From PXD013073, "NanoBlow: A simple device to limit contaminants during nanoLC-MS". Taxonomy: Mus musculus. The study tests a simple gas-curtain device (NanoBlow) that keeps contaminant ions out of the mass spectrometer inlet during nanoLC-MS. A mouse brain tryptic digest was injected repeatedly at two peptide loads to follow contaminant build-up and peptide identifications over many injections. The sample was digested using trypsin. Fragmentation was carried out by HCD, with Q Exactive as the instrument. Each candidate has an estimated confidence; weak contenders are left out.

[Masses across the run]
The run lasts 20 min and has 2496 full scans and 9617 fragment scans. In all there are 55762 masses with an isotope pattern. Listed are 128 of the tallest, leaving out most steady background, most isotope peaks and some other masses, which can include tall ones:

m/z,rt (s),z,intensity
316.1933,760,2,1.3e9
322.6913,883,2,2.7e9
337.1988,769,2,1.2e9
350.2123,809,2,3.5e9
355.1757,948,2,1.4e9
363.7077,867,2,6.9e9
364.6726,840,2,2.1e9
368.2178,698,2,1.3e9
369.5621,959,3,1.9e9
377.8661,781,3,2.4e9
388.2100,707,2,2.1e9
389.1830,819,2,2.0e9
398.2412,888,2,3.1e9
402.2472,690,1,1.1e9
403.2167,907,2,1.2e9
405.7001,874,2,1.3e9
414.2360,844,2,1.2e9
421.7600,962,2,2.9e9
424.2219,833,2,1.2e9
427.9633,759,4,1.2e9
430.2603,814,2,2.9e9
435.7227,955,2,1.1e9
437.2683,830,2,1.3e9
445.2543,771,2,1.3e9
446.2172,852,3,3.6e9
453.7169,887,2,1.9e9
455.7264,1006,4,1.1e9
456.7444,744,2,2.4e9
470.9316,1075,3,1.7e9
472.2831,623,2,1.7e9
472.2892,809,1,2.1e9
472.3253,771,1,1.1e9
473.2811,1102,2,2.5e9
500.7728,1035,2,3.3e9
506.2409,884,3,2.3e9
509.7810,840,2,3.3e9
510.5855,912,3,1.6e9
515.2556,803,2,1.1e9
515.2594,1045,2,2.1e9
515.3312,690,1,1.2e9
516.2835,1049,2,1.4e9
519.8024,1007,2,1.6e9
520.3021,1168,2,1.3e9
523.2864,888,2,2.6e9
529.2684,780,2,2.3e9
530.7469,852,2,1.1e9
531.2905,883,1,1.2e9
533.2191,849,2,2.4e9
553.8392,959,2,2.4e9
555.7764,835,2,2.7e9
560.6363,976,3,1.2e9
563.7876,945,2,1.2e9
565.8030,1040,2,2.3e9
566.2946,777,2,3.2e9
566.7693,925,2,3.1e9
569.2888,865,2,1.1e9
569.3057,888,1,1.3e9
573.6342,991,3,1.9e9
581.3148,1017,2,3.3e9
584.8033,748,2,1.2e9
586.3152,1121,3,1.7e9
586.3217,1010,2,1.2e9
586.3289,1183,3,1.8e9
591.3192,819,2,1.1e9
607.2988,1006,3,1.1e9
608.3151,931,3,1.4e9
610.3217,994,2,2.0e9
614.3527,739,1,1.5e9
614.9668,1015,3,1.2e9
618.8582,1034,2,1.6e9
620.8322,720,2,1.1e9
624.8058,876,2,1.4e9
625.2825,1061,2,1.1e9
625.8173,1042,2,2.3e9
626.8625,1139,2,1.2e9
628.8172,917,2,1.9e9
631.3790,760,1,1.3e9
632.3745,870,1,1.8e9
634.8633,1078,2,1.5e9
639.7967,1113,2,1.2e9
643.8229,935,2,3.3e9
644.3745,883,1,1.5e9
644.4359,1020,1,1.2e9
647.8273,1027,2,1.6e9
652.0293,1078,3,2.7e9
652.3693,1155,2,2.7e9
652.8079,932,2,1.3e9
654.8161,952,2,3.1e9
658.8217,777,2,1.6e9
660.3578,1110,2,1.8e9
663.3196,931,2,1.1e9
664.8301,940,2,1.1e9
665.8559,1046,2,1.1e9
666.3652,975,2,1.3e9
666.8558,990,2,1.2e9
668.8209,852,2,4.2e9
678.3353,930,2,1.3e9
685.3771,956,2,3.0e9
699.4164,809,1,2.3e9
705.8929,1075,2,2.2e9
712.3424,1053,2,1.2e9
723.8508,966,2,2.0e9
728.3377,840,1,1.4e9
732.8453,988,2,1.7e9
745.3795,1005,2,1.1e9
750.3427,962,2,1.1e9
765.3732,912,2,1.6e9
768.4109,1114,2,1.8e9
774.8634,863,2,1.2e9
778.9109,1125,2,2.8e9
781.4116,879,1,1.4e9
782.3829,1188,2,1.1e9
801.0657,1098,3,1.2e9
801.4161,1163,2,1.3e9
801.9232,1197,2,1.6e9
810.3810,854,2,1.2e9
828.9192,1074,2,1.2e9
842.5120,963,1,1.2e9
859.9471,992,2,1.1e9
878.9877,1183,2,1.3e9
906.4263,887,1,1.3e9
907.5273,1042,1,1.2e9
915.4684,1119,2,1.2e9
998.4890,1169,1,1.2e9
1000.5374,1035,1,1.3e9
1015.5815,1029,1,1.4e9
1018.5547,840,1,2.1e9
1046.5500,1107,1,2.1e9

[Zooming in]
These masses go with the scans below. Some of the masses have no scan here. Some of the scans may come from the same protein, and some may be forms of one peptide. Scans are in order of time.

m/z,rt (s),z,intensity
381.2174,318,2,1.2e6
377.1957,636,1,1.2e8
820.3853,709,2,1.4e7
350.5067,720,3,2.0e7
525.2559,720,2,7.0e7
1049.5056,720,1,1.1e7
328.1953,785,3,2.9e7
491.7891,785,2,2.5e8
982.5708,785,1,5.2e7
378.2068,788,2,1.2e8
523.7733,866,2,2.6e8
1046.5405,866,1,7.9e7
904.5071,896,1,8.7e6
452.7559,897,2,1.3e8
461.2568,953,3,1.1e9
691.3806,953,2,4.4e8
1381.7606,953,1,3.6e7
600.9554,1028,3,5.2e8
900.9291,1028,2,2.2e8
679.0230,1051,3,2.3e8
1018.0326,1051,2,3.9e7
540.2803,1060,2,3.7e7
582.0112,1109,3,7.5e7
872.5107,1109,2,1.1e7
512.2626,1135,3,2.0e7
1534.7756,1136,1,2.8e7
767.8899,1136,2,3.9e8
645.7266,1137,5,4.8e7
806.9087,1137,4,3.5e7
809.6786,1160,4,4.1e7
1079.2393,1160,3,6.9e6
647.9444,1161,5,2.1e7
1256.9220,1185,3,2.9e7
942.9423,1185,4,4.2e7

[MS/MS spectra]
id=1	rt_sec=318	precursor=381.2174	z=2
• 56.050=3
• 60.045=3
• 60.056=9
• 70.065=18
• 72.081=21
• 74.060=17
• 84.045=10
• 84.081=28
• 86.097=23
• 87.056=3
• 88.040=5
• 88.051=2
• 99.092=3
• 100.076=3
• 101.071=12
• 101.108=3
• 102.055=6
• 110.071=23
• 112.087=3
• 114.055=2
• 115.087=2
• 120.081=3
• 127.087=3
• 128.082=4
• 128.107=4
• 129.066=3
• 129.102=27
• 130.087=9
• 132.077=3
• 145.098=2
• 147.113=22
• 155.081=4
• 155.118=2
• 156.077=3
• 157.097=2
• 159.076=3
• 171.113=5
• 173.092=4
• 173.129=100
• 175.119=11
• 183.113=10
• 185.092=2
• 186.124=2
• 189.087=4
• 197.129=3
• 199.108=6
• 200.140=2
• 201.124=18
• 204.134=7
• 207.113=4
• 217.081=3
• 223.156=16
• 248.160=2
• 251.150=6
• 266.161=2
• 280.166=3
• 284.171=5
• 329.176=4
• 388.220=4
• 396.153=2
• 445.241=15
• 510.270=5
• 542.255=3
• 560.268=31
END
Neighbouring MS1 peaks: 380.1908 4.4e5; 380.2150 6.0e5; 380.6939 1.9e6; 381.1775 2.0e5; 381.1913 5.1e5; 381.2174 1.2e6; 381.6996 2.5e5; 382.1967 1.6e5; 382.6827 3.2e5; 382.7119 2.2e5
Annotated peaks: no assignments
Proposed peptide: unknown

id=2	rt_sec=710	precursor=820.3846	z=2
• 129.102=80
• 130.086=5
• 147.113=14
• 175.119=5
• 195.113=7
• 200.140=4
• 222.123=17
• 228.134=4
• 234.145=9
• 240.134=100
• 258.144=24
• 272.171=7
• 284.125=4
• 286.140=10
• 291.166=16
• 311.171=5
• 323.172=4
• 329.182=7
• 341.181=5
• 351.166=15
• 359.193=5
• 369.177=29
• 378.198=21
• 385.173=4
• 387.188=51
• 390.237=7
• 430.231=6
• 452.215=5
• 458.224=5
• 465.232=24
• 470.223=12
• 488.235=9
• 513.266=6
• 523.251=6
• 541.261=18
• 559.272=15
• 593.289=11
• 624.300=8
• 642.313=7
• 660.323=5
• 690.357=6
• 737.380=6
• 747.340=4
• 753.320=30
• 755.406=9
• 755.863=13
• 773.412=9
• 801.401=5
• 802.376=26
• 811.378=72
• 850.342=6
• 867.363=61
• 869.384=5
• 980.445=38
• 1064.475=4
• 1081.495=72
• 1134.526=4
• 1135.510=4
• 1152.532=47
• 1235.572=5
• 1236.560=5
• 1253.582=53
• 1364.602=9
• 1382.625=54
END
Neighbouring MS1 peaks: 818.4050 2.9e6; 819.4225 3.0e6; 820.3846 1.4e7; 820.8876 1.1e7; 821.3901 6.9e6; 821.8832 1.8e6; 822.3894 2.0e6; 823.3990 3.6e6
Annotated peaks: y(1)-H2O = 129.102, y(1)-NH3 = 130.086, y(1) = 147.113, internal-LN-CO = 200.140, internal-LN = 228.134, y(2) = 234.145, b(2)-H2O = 240.134, b(2) = 258.144, y(3) = 291.166, internal-TLN-H2O = 311.171, internal-TLN = 329.182, a(3) = 359.193, b(3)-H2O = 369.177, y(4) = 378.198, b(3) = 387.188, internal-KETA = 430.231, y(5) = 465.232, b(4)-H2O = 470.223, b(4) = 488.235, b(5) = 559.272, y(6) = 593.289, b(6)-H2O = 642.313, b(6) = 660.323, y(7) = 753.320, y(14)++ = 755.863, b(7) = 773.412, prec-H2O++ = 811.378, y(8)-NH3 = 850.342, y(8) = 867.363, y(9) = 980.445, y(10)-NH3 = 1064.475, y(10) = 1081.495, y(11)-H2O = 1134.526, y(11)-NH3 = 1135.510, y(11) = 1152.532, y(12)-H2O = 1235.572, y(12)-NH3 = 1236.560, y(12) = 1253.582, y(13)-H2O = 1364.602, y(13) = 1382.625
Proposed peptide: EKETATLNC[+57.0215]QSSGSK (high, 99%)
From: Cell adhesion molecule 3 (Cadm3, Q99N28)

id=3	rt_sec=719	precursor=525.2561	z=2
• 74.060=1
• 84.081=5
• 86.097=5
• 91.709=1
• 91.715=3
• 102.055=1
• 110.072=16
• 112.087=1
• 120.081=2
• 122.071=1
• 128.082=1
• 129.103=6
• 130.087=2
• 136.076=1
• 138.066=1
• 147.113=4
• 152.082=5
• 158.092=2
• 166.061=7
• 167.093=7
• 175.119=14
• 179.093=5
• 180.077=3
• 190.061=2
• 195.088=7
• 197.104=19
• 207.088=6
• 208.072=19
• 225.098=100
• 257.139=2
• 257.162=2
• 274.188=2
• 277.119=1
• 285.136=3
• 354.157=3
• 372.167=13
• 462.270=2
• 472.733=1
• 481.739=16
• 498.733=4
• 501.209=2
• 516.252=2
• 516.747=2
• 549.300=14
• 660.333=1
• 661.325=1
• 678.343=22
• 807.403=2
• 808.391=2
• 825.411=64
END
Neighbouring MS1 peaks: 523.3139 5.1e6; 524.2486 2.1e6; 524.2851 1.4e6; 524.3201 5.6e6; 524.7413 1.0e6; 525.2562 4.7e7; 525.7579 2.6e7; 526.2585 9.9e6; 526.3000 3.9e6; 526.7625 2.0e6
Annotated peaks: imm T = 74.060, imm E = 102.055, imm H = 110.072, imm R-NH3 = 112.087, imm F = 120.081, y(1)-NH3 = 158.092, y(1) = 175.119, a(2) = 197.104, b(2)-H2O = 207.088, b(2) = 225.098, internal-HF-CO = 257.139, y(2)-NH3 = 257.162, y(2) = 274.188, internal-FE = 277.119, internal-HF = 285.136, b(3)-H2O = 354.157, b(3) = 372.167, y(4) = 462.270, y(8)-H2O++ = 472.733, y(8)++ = 481.739, b(4) = 501.209, prec-H2O++ = 516.252, prec-NH3++ = 516.747, y(5) = 549.300, y(6)-H2O = 660.333, y(6) = 678.343, y(7)-H2O = 807.403, y(7)-NH3 = 808.391, y(7) = 825.411
Proposed peptide: SHFESSTVR (high, 99%)
From: Band 4.1-like protein 3 (Epb41l3, Q9WV92)

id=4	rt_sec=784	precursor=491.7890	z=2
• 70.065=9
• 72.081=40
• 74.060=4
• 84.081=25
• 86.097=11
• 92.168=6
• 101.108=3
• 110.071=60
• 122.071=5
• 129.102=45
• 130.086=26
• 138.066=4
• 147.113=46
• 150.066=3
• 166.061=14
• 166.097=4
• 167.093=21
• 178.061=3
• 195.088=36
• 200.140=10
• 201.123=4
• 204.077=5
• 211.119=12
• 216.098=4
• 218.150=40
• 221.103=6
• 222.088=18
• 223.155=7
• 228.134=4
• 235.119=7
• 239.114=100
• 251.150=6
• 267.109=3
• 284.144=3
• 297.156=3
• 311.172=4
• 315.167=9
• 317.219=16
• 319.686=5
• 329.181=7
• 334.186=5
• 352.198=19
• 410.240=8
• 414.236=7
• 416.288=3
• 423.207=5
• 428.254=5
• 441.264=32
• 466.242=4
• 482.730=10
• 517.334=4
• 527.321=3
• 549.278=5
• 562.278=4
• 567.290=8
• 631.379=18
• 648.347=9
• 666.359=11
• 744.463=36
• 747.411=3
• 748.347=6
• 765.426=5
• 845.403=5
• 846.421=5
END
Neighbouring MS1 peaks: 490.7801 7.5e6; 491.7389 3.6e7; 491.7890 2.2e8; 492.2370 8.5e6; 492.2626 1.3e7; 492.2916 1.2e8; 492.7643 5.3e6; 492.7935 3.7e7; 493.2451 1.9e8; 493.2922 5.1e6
Annotated peaks: imm V = 72.081, a(1) = 74.060, imm K-NH3 = 84.081, imm L/I = 86.097, imm K = 101.108, imm H = 110.071, y(1)-H2O = 129.102, y(1)-NH3 = 130.086, y(1) = 147.113, y(2)-H2O = 200.140, y(2)-NH3 = 201.123, a(2) = 211.119, internal-NT = 216.098, y(2) = 218.150, b(2)-H2O = 221.103, internal-HI-CO = 223.155, internal-IN = 228.134, b(2) = 239.114, internal-HI = 251.150, internal-NTV-H2O = 297.156, internal-INT-H2O = 311.172, internal-NTV = 315.167, y(3) = 317.219, internal-INT = 329.181, b(3)-H2O = 334.186, b(3) = 352.198, internal-NTVV = 414.236, y(4) = 416.288, y(8)++ = 441.264, b(4) = 466.242, y(5) = 517.334, b(5)-H2O = 549.278, b(5) = 567.290, y(6) = 631.379, b(6)-H2O = 648.347, b(6) = 666.359, y(7) = 744.463, b(7)-H2O = 747.411, b(7) = 765.426
Proposed peptide: THINTVVAK (high, 99%)
From: Reticulon-1 (Rtn1, Q8K0T0)

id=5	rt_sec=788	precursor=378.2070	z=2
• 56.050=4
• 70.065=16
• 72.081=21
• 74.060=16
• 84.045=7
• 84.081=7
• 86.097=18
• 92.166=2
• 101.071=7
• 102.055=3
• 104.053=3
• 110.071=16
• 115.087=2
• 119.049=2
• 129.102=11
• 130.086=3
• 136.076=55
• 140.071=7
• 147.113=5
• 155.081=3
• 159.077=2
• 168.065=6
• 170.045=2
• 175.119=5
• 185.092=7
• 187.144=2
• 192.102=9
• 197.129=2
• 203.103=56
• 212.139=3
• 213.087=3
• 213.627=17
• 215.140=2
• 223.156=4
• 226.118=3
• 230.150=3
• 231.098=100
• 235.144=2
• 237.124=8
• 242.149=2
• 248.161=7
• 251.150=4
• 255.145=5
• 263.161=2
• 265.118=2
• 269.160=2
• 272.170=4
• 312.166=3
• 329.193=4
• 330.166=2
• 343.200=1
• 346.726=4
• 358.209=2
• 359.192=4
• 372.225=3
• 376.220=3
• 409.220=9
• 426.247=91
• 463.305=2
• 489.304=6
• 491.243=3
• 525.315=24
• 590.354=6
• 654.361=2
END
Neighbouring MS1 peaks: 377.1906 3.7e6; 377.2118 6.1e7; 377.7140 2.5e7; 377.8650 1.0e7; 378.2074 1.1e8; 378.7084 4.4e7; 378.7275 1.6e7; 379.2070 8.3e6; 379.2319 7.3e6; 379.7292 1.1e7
Annotated peaks: imm P = 70.065, imm V = 72.081, a(1) = 74.060, imm E-H2O = 84.045, imm E = 102.055, internal-PG = 155.081, y(1) = 175.119, internal-VP = 197.129, a(2) = 203.103, b(2)-H2O = 213.087, y(4)++ = 213.627, b(2) = 231.098, y(2)-NH3 = 255.145, y(5)++ = 263.161, y(2) = 272.170, y(3)-NH3 = 312.166, y(3) = 329.193, b(3) = 330.166, y(4)-NH3 = 409.220, y(4) = 426.247, y(5) = 525.315, y(6) = 654.361
Proposed peptide: TEVPGPR (high, 99%)
From: 4-aminobutyrate aminotransferase, mitochondrial (Abat, P61922)

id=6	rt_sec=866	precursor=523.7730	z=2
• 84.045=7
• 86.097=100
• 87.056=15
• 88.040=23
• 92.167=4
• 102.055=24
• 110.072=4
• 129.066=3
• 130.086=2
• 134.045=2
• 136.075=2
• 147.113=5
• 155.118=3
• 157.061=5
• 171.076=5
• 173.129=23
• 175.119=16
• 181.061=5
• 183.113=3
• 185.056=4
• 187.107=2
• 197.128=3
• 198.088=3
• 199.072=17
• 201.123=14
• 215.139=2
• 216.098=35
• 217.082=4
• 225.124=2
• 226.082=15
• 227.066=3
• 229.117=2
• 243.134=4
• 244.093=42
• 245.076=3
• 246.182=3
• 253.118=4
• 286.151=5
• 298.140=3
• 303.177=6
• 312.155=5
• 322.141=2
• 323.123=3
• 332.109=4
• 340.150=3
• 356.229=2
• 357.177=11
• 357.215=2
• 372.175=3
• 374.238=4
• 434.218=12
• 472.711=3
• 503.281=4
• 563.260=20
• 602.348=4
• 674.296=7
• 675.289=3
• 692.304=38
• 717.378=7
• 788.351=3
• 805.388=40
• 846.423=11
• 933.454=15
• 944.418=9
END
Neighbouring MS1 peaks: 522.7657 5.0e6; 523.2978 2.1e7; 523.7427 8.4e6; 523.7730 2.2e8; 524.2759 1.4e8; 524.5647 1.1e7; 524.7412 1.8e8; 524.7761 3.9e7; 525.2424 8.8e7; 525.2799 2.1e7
Annotated peaks: imm E-H2O = 84.045, imm L/I = 86.097, imm D = 88.040, imm E = 102.055, y(1)-NH3 = 130.086, y(1) = 147.113, a(2) = 173.129, b(2)-H2O = 183.113, b(2) = 201.123, y(2) = 246.182, b(3)-H2O = 312.155, internal-SED = 332.109, y(3)-H2O = 356.229, internal-VEQ = 357.177, y(3)-NH3 = 357.215, y(3) = 374.238, y(4) = 503.281, y(5) = 602.348, y(6) = 717.378, y(7) = 846.423, y(8) = 933.454
Proposed peptide: LSEDVEQVK (high, 99%)
From: Syntaxin-1B (Stx1b, P61264)

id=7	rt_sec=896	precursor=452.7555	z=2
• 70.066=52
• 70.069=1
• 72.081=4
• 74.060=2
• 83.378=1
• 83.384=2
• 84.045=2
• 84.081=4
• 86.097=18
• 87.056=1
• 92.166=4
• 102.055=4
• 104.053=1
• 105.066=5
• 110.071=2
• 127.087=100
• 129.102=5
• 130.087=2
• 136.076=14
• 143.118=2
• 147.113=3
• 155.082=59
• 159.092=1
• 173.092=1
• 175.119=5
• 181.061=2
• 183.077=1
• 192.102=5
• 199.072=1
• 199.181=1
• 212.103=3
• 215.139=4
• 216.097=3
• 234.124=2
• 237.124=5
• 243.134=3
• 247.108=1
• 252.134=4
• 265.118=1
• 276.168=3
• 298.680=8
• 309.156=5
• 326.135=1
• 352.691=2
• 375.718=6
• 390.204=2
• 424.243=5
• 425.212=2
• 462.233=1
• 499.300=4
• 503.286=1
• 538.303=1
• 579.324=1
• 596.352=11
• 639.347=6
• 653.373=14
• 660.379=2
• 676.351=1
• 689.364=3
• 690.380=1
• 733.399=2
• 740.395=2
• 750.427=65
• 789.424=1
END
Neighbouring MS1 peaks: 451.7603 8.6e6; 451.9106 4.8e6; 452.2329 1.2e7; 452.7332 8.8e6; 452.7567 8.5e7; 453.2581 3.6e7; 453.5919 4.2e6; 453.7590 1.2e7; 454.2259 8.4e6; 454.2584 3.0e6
Annotated peaks: imm P = 70.066, imm L/I = 86.097, a(2) = 127.087, b(2) = 155.082, y(1) = 175.119, internal-PGG = 212.103, b(3)-H2O = 234.124, b(3) = 252.134, y(6)++ = 298.680, b(4) = 309.156, y(8)++ = 375.718, y(9)++ = 424.243, y(5) = 499.300, y(6)-NH3 = 579.324, y(6) = 596.352, y(7) = 653.373, y(8)-NH3 = 733.399, y(8) = 750.427
Proposed peptide: GPPGPPGGLR (high, 99%)
From: Contactin-1 (Cntn1, P12960)

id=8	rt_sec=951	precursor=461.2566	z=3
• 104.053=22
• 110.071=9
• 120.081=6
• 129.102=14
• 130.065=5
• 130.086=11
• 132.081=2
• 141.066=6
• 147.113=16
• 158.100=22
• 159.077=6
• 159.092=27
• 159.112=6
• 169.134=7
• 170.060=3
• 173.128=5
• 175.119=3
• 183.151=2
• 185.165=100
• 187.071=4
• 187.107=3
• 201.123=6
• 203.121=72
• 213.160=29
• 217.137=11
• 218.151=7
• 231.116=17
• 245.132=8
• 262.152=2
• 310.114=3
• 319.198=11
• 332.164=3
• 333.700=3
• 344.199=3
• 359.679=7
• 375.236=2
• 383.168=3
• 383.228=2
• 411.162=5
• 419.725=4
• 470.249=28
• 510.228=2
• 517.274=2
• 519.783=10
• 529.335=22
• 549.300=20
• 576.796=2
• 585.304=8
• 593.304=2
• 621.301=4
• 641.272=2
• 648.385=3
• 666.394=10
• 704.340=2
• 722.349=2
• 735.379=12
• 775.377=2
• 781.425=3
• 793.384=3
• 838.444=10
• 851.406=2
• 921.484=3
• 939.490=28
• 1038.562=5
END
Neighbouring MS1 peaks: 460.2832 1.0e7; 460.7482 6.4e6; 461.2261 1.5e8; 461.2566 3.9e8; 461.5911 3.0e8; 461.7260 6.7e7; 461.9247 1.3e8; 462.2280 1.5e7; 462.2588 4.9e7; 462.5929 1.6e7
Annotated peaks: imm M = 104.053, imm H = 110.071, y(1)-H2O = 129.102, y(1)-NH3 = 130.086, internal-TG-H2O = 141.066, y(1) = 147.113, internal-TG = 159.077, a(2) = 185.165, y(2)-NH3 = 201.123, internal-MV-CO = 203.121, b(2) = 213.160, internal-IM-CO = 217.137, y(2) = 218.151, internal-MV = 231.116, internal-IM = 245.132, internal-GDH = 310.114, y(3) = 319.198, internal-MVT = 332.164, y(6)++ = 333.700, b(3) = 344.199, internal-PITA = 383.228, internal-TGDH = 411.162, y(8)++ = 419.725, y(9)++ = 470.249, y(10)++ = 519.783, y(5) = 529.335, y(11)++ = 585.304, y(6)-H2O = 648.385, y(6) = 666.394, y(7) = 781.425, y(8) = 838.444, y(9)-H2O = 921.484, y(9) = 939.490, y(10) = 1038.562
Proposed peptide: VIMVTGDHPITAK (high, 99%)
From: Sodium/potassium-transporting ATPase subunit alpha-3 (Atp1a3, Q6PIC6) (or a close relative)

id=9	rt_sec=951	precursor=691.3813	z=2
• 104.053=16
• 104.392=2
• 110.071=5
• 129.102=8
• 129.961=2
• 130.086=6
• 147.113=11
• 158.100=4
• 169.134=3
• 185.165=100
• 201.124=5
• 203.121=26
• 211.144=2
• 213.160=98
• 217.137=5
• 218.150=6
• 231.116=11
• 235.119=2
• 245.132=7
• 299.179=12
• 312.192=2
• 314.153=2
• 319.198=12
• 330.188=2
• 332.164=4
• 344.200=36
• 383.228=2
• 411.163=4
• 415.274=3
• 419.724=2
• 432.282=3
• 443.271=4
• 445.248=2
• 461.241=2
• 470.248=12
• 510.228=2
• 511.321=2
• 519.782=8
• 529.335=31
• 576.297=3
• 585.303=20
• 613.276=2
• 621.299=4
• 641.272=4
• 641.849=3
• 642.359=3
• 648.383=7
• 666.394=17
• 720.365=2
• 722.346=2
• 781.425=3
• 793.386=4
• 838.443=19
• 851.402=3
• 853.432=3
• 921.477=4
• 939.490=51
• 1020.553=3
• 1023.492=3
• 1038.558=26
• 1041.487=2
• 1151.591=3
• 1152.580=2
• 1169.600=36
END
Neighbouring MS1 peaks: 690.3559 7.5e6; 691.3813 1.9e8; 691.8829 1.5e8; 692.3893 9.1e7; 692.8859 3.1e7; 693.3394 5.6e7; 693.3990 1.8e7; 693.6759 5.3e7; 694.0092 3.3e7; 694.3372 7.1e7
The same neutral mass as scan 8, at another charge and at about the same time. Shared peaks include scan 8's y(7), y(8), y(8)++, y(9), y(9)++, y(10), y(10)++ and y(11)++.
Annotated peaks: imm M = 104.053, imm H = 110.071, y(1)-H2O = 129.102, y(1)-NH3 = 130.086, y(1) = 147.113, a(2) = 185.165, y(2)-NH3 = 201.124, internal-MV-CO = 203.121, internal-PI = 211.144, b(2) = 213.160, internal-IM-CO = 217.137, y(2) = 218.150, internal-MV = 231.116, internal-HP = 235.119, internal-IM = 245.132, internal-PIT = 312.192, internal-MVT-H2O = 314.153, y(3) = 319.198, internal-MVT = 332.164, b(3) = 344.200, internal-PITA = 383.228, internal-TGDH = 411.163, a(4) = 415.274, y(8)++ = 419.724, y(4) = 432.282, b(4) = 443.271, internal-IMVT = 445.248, y(9)-H2O++ = 461.241, y(9)++ = 470.248, y(5)-H2O = 511.321, y(10)++ = 519.782, y(5) = 529.335, y(11)-H2O++ = 576.297, y(11)++ = 585.303, y(12)++ = 641.849, y(6)-H2O = 648.383, y(6) = 666.394, y(7) = 781.425, y(8) = 838.443, b(8) = 853.432, y(9)-H2O = 921.477, y(9) = 939.490, y(10)-H2O = 1020.553, y(10) = 1038.558, y(11)-H2O = 1151.591, y(11)-NH3 = 1152.580, y(11) = 1169.600
Proposed peptide: VIMVTGDHPITAK (high, 99%)
From: Sodium/potassium-transporting ATPase subunit alpha-3 (Atp1a3, Q6PIC6) (or a close relative)

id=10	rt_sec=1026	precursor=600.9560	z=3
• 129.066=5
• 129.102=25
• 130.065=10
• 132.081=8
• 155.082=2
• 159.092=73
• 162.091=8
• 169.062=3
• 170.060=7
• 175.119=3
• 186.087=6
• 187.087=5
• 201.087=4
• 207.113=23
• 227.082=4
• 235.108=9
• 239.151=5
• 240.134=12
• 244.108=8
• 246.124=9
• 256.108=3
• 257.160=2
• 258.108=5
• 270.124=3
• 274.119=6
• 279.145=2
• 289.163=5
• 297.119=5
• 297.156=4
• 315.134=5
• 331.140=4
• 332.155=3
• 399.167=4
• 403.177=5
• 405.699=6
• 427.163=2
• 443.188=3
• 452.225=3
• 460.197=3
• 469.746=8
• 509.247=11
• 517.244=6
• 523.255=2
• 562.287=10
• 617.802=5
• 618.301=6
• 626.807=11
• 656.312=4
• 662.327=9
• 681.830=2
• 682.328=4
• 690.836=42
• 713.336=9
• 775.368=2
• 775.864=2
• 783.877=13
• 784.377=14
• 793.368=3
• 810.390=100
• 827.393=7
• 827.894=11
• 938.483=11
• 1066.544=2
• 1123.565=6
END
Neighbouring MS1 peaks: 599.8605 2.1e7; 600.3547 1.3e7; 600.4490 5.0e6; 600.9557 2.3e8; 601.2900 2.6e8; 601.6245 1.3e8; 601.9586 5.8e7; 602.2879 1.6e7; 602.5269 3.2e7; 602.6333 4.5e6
Annotated peaks: internal-GA = 129.066, internal-PG = 155.082, imm W = 159.092, y(1) = 175.119, internal-GQ = 186.087, internal-AE = 201.087, a(2) = 207.113, b(2) = 235.108, internal-WG = 244.108, internal-SW-CO = 246.124, internal-SW-H2O = 256.108, internal-QK = 257.160, internal-GAE = 258.108, internal-SW = 274.119, y(3) = 289.163, internal-SWG = 331.140, b(3)-H2O = 403.177, y(8)++ = 405.699, y(4) = 452.225, b(4)-H2O = 460.197, y(9)++ = 469.746, y(5) = 509.247, y(11)++ = 562.287, y(12)-H2O++ = 617.802, y(12)-H2O++ iso1 = 618.301, y(12)++ = 626.807, y(6) = 656.312, y(13)++ = 662.327, y(14)-H2O++ = 681.830, y(14)-NH3++ = 682.328, y(14)++ = 690.836, y(7) = 713.336, y(15)-NH3++ = 775.368, y(15)-NH3++ iso1 = 775.864, y(15)++ = 783.877, y(15)++ iso1 = 784.377, y(8)-NH3 = 793.368, y(8) = 810.390, y(16)++ = 827.393, y(16)++ iso1 = 827.894, y(9) = 938.483, y(10) = 1066.544, y(11) = 1123.565
Proposed peptide: FSWGAEGQKPGFGYGGR (high, 99%)
From: Isoform 4 of Myelin basic protein (Mbp, P04370-4) (or a close relative)

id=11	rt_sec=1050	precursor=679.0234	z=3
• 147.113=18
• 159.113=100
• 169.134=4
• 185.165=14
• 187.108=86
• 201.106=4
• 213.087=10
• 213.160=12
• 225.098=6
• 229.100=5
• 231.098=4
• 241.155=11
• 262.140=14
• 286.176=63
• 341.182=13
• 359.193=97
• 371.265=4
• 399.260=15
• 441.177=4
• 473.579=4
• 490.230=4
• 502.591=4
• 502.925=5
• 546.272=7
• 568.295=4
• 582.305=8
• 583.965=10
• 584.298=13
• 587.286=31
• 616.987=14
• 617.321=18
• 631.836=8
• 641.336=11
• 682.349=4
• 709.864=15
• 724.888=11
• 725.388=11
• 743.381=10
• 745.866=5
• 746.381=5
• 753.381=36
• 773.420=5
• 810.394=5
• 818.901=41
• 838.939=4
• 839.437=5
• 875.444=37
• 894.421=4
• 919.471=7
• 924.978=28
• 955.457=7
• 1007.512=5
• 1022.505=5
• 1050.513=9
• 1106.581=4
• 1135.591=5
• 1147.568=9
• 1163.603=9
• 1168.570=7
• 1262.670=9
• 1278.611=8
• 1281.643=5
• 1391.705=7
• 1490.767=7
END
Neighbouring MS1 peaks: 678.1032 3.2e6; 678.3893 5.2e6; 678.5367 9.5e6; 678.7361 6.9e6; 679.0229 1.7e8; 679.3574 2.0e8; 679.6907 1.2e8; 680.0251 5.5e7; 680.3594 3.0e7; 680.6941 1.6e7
Annotated peaks: y(1) = 147.113, a(2) = 159.113, internal-VL-CO = 185.165, b(2) = 187.108, internal-PM-CO = 201.106, internal-PD = 213.087, internal-VL = 213.160, internal-SH = 225.098, internal-PM = 229.100, y(2) = 262.140, b(3) = 286.176, y(3)-H2O = 341.182, y(3) = 359.193, a(4) = 371.265, b(4) = 399.260, internal-PMPD = 441.177, y(4) = 490.230, y(16)+++ = 583.965, y(16)+++ iso1 = 584.298, y(5) = 587.286, y(17)+++ = 616.987, y(17)+++ iso1 = 617.321, y(12)++ = 641.336, y(13)++ = 709.864, b(14)++ = 724.888, b(14)++ iso1 = 725.388, y(7) = 743.381, y(14)++ = 753.381, b(15)++ = 773.420, y(15)-NH3++ = 810.394, y(15)++ = 818.901, b(16)++ = 838.939, b(16)++ iso1 = 839.437, y(16)++ = 875.444, y(17)++ = 924.978, y(9) = 955.457, y(11) = 1168.570
Proposed peptide: SVVLMSHLGRPDGVPMPDK (high, 99%)
From: Phosphoglycerate kinase 1 (Pgk1, P09411)

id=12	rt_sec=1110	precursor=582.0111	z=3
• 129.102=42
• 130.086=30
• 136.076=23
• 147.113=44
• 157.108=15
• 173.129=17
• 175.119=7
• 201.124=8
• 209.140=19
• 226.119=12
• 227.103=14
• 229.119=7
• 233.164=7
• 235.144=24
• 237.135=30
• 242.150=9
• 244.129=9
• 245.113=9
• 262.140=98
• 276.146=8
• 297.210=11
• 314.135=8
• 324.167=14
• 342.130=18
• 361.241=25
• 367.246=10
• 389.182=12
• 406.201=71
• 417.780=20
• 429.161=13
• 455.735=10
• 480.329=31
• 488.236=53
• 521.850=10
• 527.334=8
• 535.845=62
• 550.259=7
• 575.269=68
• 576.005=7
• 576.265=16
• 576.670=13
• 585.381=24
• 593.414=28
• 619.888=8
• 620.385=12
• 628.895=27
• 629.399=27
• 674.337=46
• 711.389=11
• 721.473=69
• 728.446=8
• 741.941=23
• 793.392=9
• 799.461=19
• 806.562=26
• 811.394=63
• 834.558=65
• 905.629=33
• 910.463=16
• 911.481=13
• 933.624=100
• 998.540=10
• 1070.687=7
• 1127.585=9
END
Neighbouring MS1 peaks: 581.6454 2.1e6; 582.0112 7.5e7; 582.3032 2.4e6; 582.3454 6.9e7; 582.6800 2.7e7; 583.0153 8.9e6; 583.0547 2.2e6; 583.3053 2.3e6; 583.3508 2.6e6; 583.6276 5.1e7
Annotated peaks: y(1)-H2O = 129.102, y(1)-NH3 = 130.086, y(1) = 147.113, b(3)-H2O++ = 175.119, internal-PE = 227.103, b(2)-NH3 = 237.135, internal-LQ = 242.150, y(2)-H2O = 244.129, y(2)-NH3 = 245.113, y(2) = 262.140, b(5)++ = 297.210, internal-SPE = 314.135, internal-HVS = 324.167, internal-PED = 342.130, b(6)++ = 361.241, b(3) = 367.246, y(7)++ = 406.201, b(7)++ = 417.780, internal-SPED = 429.161, y(8)++ = 455.735, b(4) = 480.329, y(4) = 488.236, b(9)-NH3++ = 527.334, b(9)++ = 535.845, y(5) = 575.269, prec-H2O+++ = 576.005, b(10)++ = 585.381, b(5) = 593.414, b(11)-H2O++ = 619.888, b(11)-NH3++ = 620.385, b(11)++ = 628.895, b(11)++ iso1 = 629.399, y(6) = 674.337, b(6) = 721.473, b(13)++ = 741.941, y(7)-H2O = 793.392, b(14)++ = 799.461, a(7) = 806.562, y(7) = 811.394, b(7) = 834.558, a(8) = 905.629, y(8) = 910.463, b(8) = 933.624, b(9) = 1070.687
Proposed peptide: RPLILQLVHVSPEDK (high, 99%)
From: Dynamin-1-like protein (Dnm1l, Q8K1M6)

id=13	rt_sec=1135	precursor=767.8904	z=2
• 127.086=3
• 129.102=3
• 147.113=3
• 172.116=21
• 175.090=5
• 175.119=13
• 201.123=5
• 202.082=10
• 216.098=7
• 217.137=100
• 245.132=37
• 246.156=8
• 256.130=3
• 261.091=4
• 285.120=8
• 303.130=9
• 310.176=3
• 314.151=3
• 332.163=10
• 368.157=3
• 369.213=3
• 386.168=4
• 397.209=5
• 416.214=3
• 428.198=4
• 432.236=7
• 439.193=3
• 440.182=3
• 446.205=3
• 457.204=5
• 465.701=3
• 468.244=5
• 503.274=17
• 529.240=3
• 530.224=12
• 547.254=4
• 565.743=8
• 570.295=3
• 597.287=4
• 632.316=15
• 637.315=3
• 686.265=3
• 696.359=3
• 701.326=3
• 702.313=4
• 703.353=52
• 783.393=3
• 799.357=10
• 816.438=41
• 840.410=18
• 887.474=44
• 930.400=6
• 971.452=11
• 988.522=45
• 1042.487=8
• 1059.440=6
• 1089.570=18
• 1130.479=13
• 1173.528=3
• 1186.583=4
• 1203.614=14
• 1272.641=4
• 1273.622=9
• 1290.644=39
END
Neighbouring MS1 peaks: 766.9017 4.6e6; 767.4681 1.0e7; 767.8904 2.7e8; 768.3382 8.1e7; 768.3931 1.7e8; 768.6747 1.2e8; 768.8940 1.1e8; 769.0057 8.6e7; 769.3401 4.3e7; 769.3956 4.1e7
Annotated peaks: y(1) = 175.119, internal-LS = 201.123, internal-SN = 202.082, internal-NT = 216.098, a(2) = 217.137, b(2) = 245.132, y(2) = 246.156, internal-SNT-H2O = 285.120, internal-SNT = 303.130, b(3)-H2O = 314.151, b(3) = 332.163, internal-LSNT = 416.214, b(4)-H2O = 428.198, y(3) = 432.236, b(4) = 446.205, y(4) = 503.274, b(5)-H2O = 529.240, b(5)-NH3 = 530.224, b(5) = 547.254, y(5) = 632.316, y(12)-NH3++ = 637.315, b(7)-H2O = 701.326, b(7)-NH3 = 702.313, y(6) = 703.353, y(7) = 816.438, y(8) = 887.474, y(9) = 988.522, y(10) = 1089.570, y(11)-NH3 = 1186.583, y(11) = 1203.614, y(12)-H2O = 1272.641, y(12)-NH3 = 1273.622, y(12) = 1290.644
Proposed peptide: MLSNTTAIAEAWAR (high, 99%)
From: Tubulin alpha-1A chain (Tuba1a, P68369) (or a close relative)

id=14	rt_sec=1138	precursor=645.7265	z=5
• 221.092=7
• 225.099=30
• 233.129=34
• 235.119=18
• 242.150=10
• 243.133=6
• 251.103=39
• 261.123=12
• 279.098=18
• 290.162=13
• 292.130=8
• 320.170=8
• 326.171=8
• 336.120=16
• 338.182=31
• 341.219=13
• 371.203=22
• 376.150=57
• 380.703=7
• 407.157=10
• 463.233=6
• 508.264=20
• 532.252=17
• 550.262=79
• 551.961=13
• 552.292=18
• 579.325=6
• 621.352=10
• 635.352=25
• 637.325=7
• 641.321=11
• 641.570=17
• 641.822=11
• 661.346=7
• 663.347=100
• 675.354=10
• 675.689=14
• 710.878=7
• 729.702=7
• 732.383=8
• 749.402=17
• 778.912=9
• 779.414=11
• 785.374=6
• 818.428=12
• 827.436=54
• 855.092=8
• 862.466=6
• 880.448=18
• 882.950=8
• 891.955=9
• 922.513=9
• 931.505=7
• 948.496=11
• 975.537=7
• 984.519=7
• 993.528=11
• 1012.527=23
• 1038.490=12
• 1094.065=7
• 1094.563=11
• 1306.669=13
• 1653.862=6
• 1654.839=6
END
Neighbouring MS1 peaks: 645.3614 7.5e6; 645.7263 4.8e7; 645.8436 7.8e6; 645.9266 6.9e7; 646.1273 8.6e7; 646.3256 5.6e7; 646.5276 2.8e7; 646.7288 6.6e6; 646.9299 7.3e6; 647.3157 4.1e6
Annotated peaks: internal-YG = 221.092, b(2) = 225.099, internal-PY-CO = 233.129, internal-PH = 235.119, internal-QI = 242.150, internal-LE = 243.133, internal-YD-CO = 251.103, internal-PY = 261.123, internal-YD = 279.098, internal-YGA = 292.130, b(3)-H2O = 320.170, internal-LPD = 326.171, internal-DYG = 336.120, b(3) = 338.182, y(3) = 371.203, internal-PYD = 376.150, b(7)++ = 380.703, internal-DYGA = 407.157, y(4) = 508.264, b(5)-H2O = 532.252, b(5) = 550.262, y(14)+++ = 551.961, y(9)-H2O++ = 552.292, y(5) = 621.352, a(6) = 635.352, internal-PHINAQ = 661.346, b(6) = 663.347, y(18)+++ = 675.354, y(18)+++ iso1 = 675.689, y(19)+++ = 729.702, y(6)-NH3 = 732.383, y(6) = 749.402, y(13)++ = 778.912, y(13)++ iso1 = 779.414, y(14)-H2O++ = 818.428, y(14)++ = 827.436, y(7) = 880.448, y(15)-H2O++ = 882.950, y(15)++ = 891.955, y(16)++ = 948.496, y(8) = 993.528, y(18)++ = 1012.527, b(9) = 1038.490, y(19)++ = 1094.065, y(19)++ iso1 = 1094.563, y(11) = 1306.669, y(14) = 1653.862
Proposed peptide: HSLPDLPYDYGALEPHINAQIMQLHHSK (high, 99%)
From: Superoxide dismutase [Mn], mitochondrial (Sod2, P09671)

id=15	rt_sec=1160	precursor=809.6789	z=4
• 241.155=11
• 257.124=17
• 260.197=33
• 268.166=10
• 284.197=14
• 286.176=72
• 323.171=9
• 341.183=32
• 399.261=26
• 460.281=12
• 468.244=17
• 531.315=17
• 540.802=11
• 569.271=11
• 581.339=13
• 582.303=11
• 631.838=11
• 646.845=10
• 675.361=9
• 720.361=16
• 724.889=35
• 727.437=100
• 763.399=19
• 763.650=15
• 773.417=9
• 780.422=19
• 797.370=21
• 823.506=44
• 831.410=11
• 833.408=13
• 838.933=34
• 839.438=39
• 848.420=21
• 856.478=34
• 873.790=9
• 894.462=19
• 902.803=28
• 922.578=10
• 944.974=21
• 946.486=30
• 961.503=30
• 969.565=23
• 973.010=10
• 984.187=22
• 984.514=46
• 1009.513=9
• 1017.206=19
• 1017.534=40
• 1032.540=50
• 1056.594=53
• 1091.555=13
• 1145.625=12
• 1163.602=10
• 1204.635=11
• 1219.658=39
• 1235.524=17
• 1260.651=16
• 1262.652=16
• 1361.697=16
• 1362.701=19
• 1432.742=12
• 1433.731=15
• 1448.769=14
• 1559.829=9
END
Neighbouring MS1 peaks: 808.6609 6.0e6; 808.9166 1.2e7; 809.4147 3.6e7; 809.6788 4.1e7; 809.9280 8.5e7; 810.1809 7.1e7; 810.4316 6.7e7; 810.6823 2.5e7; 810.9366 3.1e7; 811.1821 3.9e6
Compared with scan 11, the neutral mass is about 1200.64 Da heavier. Shared peaks include scan 11's b(3), b(4), b(14)++, b(15)++ and b(16)++. Shifted by that mass, divided by the ion's charge: that scan's y(3) to 1559.829 (y(14) here), y(16)+++ to 984.187 (y(27)+++ here), y(17)+++ to 1017.206 (y(28)+++ here).
Annotated peaks: y(2) = 260.197, b(3)-H2O = 268.166, b(3) = 286.176, internal-PDK = 341.183, b(4) = 399.261, y(4) = 460.281, internal-PVAAE = 468.244, y(5) = 531.315, b(10)++ = 540.802, b(12)++ = 646.845, b(13)++ = 675.361, b(14)++ = 724.889, y(7) = 727.437, b(15)++ = 773.417, y(14)++ = 780.422, b(16)++ = 838.933, b(16)++ iso1 = 839.438, y(8) = 856.478, y(24)+++ = 873.790, y(16)++ = 894.462, y(25)+++ = 902.803, b(18)++ = 944.974, y(26)+++ = 946.486, y(9) = 969.565, y(27)+++ = 984.187, y(27)+++ iso1 = 984.514, y(28)+++ = 1017.206, y(28)+++ iso1 = 1017.534, y(10) = 1056.594, y(11) = 1219.658, b(14) = 1448.769, y(14) = 1559.829
Proposed peptide: SVVLMSHLGRPDGVPMPDKYSLEPVAAELK (high, 99%)
From: Phosphoglycerate kinase 1 (Pgk1, P09411)

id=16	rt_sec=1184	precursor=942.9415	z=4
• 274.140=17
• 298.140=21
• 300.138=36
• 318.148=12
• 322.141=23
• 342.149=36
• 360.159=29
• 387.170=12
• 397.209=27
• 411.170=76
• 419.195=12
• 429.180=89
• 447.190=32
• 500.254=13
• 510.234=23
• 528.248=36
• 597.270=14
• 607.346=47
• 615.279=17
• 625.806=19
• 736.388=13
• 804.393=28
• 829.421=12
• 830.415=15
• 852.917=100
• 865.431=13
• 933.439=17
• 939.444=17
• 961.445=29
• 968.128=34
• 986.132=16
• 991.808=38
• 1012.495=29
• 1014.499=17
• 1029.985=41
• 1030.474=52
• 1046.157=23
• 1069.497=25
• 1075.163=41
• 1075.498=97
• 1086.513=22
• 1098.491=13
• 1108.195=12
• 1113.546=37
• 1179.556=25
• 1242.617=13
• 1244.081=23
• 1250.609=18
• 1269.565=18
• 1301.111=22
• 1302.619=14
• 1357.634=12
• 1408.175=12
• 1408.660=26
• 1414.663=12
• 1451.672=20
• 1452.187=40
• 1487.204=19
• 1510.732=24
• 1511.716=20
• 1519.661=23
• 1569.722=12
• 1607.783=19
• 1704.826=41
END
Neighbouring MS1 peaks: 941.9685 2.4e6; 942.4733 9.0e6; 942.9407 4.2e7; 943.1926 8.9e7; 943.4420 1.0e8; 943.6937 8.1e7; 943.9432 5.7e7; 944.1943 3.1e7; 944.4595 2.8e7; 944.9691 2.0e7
Annotated peaks: internal-SVS = 274.140, internal-VMS-H2O = 300.138, internal-VMS = 318.148, internal-SYA = 322.141, b(3)-H2O = 342.149, b(3) = 360.159, a(4) = 419.195, b(4)-H2O = 429.180, b(4) = 447.190, b(5)-H2O = 528.248, y(5) = 607.346, b(6)-H2O = 615.279, y(10)++ = 625.806, y(6) = 736.388, y(13)++ = 804.393, y(14)++ = 852.917, y(7) = 865.431, y(16)++ = 961.445, y(24)+++ = 968.128, y(25)+++ = 991.808, y(8) = 1012.495, y(17)++ = 1029.985, y(26)+++ = 1046.157, y(27)+++ = 1075.163, y(27)+++ iso1 = 1075.498, y(18)++ = 1086.513, y(28)+++ = 1108.195, y(9) = 1113.546, y(19)++ = 1179.556, y(20)++ = 1244.081, y(10) = 1250.609, y(22)++ = 1357.634, y(23)++ = 1408.175, y(24)++ = 1451.672, y(25)++ = 1487.204, y(12) = 1510.732, y(13) = 1607.783, y(14) = 1704.826
Proposed peptide: EVMSVSYASTNLEWLHGC[+57.0215]PPPYHTFEEPTYVK (high, 99%)
From: Cytochrome c oxidase subunit 1 (Mtco1, P00397)

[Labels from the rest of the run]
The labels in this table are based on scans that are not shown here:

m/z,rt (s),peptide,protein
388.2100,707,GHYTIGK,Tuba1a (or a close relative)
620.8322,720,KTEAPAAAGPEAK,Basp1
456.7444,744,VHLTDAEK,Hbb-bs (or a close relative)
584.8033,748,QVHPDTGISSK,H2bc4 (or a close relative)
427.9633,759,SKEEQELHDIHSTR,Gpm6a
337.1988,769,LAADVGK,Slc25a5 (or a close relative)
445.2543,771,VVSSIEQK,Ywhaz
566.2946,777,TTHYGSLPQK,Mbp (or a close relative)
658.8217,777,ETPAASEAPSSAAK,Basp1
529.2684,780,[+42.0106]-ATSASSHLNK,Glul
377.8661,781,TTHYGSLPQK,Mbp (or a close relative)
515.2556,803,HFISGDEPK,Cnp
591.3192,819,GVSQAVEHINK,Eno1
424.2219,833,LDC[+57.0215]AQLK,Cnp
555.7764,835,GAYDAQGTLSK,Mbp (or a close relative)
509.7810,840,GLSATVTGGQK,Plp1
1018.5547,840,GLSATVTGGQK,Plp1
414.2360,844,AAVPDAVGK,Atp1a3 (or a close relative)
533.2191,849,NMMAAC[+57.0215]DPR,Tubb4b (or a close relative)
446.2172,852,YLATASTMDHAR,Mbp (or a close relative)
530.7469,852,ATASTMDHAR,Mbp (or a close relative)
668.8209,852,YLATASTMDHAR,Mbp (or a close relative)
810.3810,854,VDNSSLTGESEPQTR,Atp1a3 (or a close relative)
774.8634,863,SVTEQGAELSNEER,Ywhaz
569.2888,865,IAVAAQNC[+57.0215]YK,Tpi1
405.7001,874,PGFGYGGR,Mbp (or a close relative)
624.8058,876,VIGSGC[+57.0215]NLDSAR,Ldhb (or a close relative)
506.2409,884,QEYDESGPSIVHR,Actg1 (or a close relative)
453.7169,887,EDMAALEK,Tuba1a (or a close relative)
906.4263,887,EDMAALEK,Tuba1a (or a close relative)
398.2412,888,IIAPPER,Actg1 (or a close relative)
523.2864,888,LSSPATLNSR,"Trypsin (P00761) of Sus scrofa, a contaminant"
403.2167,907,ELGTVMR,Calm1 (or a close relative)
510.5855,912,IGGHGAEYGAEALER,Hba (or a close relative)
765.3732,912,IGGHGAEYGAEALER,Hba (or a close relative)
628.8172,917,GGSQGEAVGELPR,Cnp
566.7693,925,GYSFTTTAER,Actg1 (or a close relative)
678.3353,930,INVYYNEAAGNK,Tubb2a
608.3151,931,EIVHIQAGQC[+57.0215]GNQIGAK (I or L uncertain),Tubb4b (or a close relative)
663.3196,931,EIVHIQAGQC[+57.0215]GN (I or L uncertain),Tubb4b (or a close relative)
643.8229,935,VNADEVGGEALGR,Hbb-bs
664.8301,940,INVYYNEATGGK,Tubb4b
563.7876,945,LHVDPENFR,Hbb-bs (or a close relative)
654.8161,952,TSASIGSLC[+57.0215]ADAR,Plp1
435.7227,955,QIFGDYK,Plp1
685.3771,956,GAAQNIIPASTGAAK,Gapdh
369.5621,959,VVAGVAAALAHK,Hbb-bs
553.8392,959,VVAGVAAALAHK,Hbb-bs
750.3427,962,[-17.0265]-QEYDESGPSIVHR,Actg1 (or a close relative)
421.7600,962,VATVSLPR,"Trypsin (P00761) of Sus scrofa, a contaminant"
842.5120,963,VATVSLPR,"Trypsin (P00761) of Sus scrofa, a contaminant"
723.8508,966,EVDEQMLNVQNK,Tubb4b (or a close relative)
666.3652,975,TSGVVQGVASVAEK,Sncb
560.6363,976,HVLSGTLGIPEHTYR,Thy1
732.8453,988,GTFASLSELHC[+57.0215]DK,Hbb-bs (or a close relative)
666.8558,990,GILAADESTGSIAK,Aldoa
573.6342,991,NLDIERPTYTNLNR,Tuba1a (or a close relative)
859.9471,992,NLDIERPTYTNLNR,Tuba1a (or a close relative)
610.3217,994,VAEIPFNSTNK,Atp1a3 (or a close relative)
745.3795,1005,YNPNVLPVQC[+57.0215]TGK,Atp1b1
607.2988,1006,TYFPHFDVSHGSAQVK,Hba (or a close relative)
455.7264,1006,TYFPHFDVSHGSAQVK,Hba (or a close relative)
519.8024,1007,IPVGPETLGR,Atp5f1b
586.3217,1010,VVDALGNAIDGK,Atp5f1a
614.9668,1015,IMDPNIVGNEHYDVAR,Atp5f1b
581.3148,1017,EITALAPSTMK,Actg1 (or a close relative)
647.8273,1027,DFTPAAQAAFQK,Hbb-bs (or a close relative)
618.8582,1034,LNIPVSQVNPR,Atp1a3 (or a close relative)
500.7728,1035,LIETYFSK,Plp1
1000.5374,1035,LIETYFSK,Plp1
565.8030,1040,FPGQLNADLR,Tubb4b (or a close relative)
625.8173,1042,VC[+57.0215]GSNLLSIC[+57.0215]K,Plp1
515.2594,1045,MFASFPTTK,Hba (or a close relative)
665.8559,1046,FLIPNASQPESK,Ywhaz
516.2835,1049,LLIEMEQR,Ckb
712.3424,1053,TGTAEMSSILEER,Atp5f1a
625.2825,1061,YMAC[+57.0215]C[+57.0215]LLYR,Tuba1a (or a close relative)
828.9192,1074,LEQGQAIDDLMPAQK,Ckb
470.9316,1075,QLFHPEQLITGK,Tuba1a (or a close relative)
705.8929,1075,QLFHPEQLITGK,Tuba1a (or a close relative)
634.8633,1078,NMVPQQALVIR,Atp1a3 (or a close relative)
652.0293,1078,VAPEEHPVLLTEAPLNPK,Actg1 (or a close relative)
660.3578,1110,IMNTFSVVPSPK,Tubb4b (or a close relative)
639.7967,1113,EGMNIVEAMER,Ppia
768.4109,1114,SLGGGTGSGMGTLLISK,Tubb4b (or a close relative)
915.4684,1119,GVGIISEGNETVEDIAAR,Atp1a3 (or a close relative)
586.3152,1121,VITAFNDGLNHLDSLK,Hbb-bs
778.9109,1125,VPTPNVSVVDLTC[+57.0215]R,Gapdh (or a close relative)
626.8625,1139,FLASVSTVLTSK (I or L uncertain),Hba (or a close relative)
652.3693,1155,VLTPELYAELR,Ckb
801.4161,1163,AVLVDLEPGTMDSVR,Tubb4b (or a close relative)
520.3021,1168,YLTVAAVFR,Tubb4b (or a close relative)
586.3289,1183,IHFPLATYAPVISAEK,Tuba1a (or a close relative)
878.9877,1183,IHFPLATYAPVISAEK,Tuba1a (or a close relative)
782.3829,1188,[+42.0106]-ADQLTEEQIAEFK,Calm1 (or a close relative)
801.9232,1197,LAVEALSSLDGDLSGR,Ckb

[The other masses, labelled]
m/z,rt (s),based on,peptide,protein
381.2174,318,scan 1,not assigned,-
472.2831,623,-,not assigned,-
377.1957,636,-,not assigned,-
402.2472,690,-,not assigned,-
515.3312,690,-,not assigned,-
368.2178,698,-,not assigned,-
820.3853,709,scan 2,EKETATLNC[+57.0215]QSSGSK,Cadm3
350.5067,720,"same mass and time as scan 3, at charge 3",SHFESSTVR,Epb41l3
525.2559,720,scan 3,SHFESSTVR,Epb41l3
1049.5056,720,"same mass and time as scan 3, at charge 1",SHFESSTVR,Epb41l3
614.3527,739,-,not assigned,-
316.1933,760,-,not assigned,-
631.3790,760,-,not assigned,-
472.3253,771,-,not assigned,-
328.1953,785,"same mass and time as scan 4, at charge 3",THINTVVAK,Rtn1
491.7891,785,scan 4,THINTVVAK,Rtn1
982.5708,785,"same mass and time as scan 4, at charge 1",THINTVVAK,Rtn1
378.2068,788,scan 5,TEVPGPR,Abat
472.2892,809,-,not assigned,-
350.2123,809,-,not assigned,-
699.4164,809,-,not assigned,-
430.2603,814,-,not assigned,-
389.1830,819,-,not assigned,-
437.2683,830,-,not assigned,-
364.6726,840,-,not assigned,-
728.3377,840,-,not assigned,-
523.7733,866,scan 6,LSEDVEQVK,Stx1b
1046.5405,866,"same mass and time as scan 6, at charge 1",LSEDVEQVK,Stx1b
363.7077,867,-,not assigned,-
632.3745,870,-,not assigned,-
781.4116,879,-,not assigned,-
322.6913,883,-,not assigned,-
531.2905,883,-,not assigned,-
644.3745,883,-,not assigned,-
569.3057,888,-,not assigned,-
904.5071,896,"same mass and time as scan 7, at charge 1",GPPGPPGGLR,Cntn1
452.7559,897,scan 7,GPPGPPGGLR,Cntn1
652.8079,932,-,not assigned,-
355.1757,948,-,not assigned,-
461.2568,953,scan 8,VIMVTGDHPITAK,Atp1a3 (or a close relative)
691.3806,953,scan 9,VIMVTGDHPITAK,Atp1a3 (or a close relative)
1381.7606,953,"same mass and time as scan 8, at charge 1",VIMVTGDHPITAK,Atp1a3 (or a close relative)
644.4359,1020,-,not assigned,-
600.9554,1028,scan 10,FSWGAEGQKPGFGYGGR,Mbp (or a close relative)
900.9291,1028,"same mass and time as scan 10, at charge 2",FSWGAEGQKPGFGYGGR,Mbp (or a close relative)
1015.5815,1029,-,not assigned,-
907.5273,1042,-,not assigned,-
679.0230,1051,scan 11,SVVLMSHLGRPDGVPMPDK,Pgk1
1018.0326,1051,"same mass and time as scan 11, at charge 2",SVVLMSHLGRPDGVPMPDK,Pgk1
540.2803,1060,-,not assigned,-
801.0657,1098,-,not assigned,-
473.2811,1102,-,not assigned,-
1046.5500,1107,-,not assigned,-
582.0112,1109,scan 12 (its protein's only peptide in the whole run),RPLILQLVHVSPEDK,Dnm1l (rests on one peptide)
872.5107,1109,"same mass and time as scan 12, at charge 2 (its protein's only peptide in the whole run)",RPLILQLVHVSPEDK,Dnm1l (rests on one peptide)
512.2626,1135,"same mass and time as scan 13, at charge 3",MLSNTTAIAEAWAR,Tuba1a (or a close relative)
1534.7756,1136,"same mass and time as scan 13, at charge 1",MLSNTTAIAEAWAR,Tuba1a (or a close relative)
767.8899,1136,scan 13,MLSNTTAIAEAWAR,Tuba1a (or a close relative)
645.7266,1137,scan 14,HSLPDLPYDYGALEPHINAQIMQLHHSK,Sod2
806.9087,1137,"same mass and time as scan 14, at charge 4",HSLPDLPYDYGALEPHINAQIMQLHHSK,Sod2
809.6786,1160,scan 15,SVVLMSHLGRPDGVPMPDKYSLEPVAAELK,Pgk1
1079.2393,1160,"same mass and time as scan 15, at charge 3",SVVLMSHLGRPDGVPMPDKYSLEPVAAELK,Pgk1
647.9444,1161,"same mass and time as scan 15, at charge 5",SVVLMSHLGRPDGVPMPDKYSLEPVAAELK,Pgk1
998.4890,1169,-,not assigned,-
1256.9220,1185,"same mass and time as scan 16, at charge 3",EVMSVSYASTNLEWLHGC[+57.0215]PPPYHTFEEPTYVK,Mtco1
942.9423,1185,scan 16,EVMSVSYASTNLEWLHGC[+57.0215]PPPYHTFEEPTYVK,Mtco1

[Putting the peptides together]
- Scans 11 and 15: 2 peptides of Phosphoglycerate kinase 1 (Pgk1, P09411). These scans cover residues 57-86 of its 417 residues.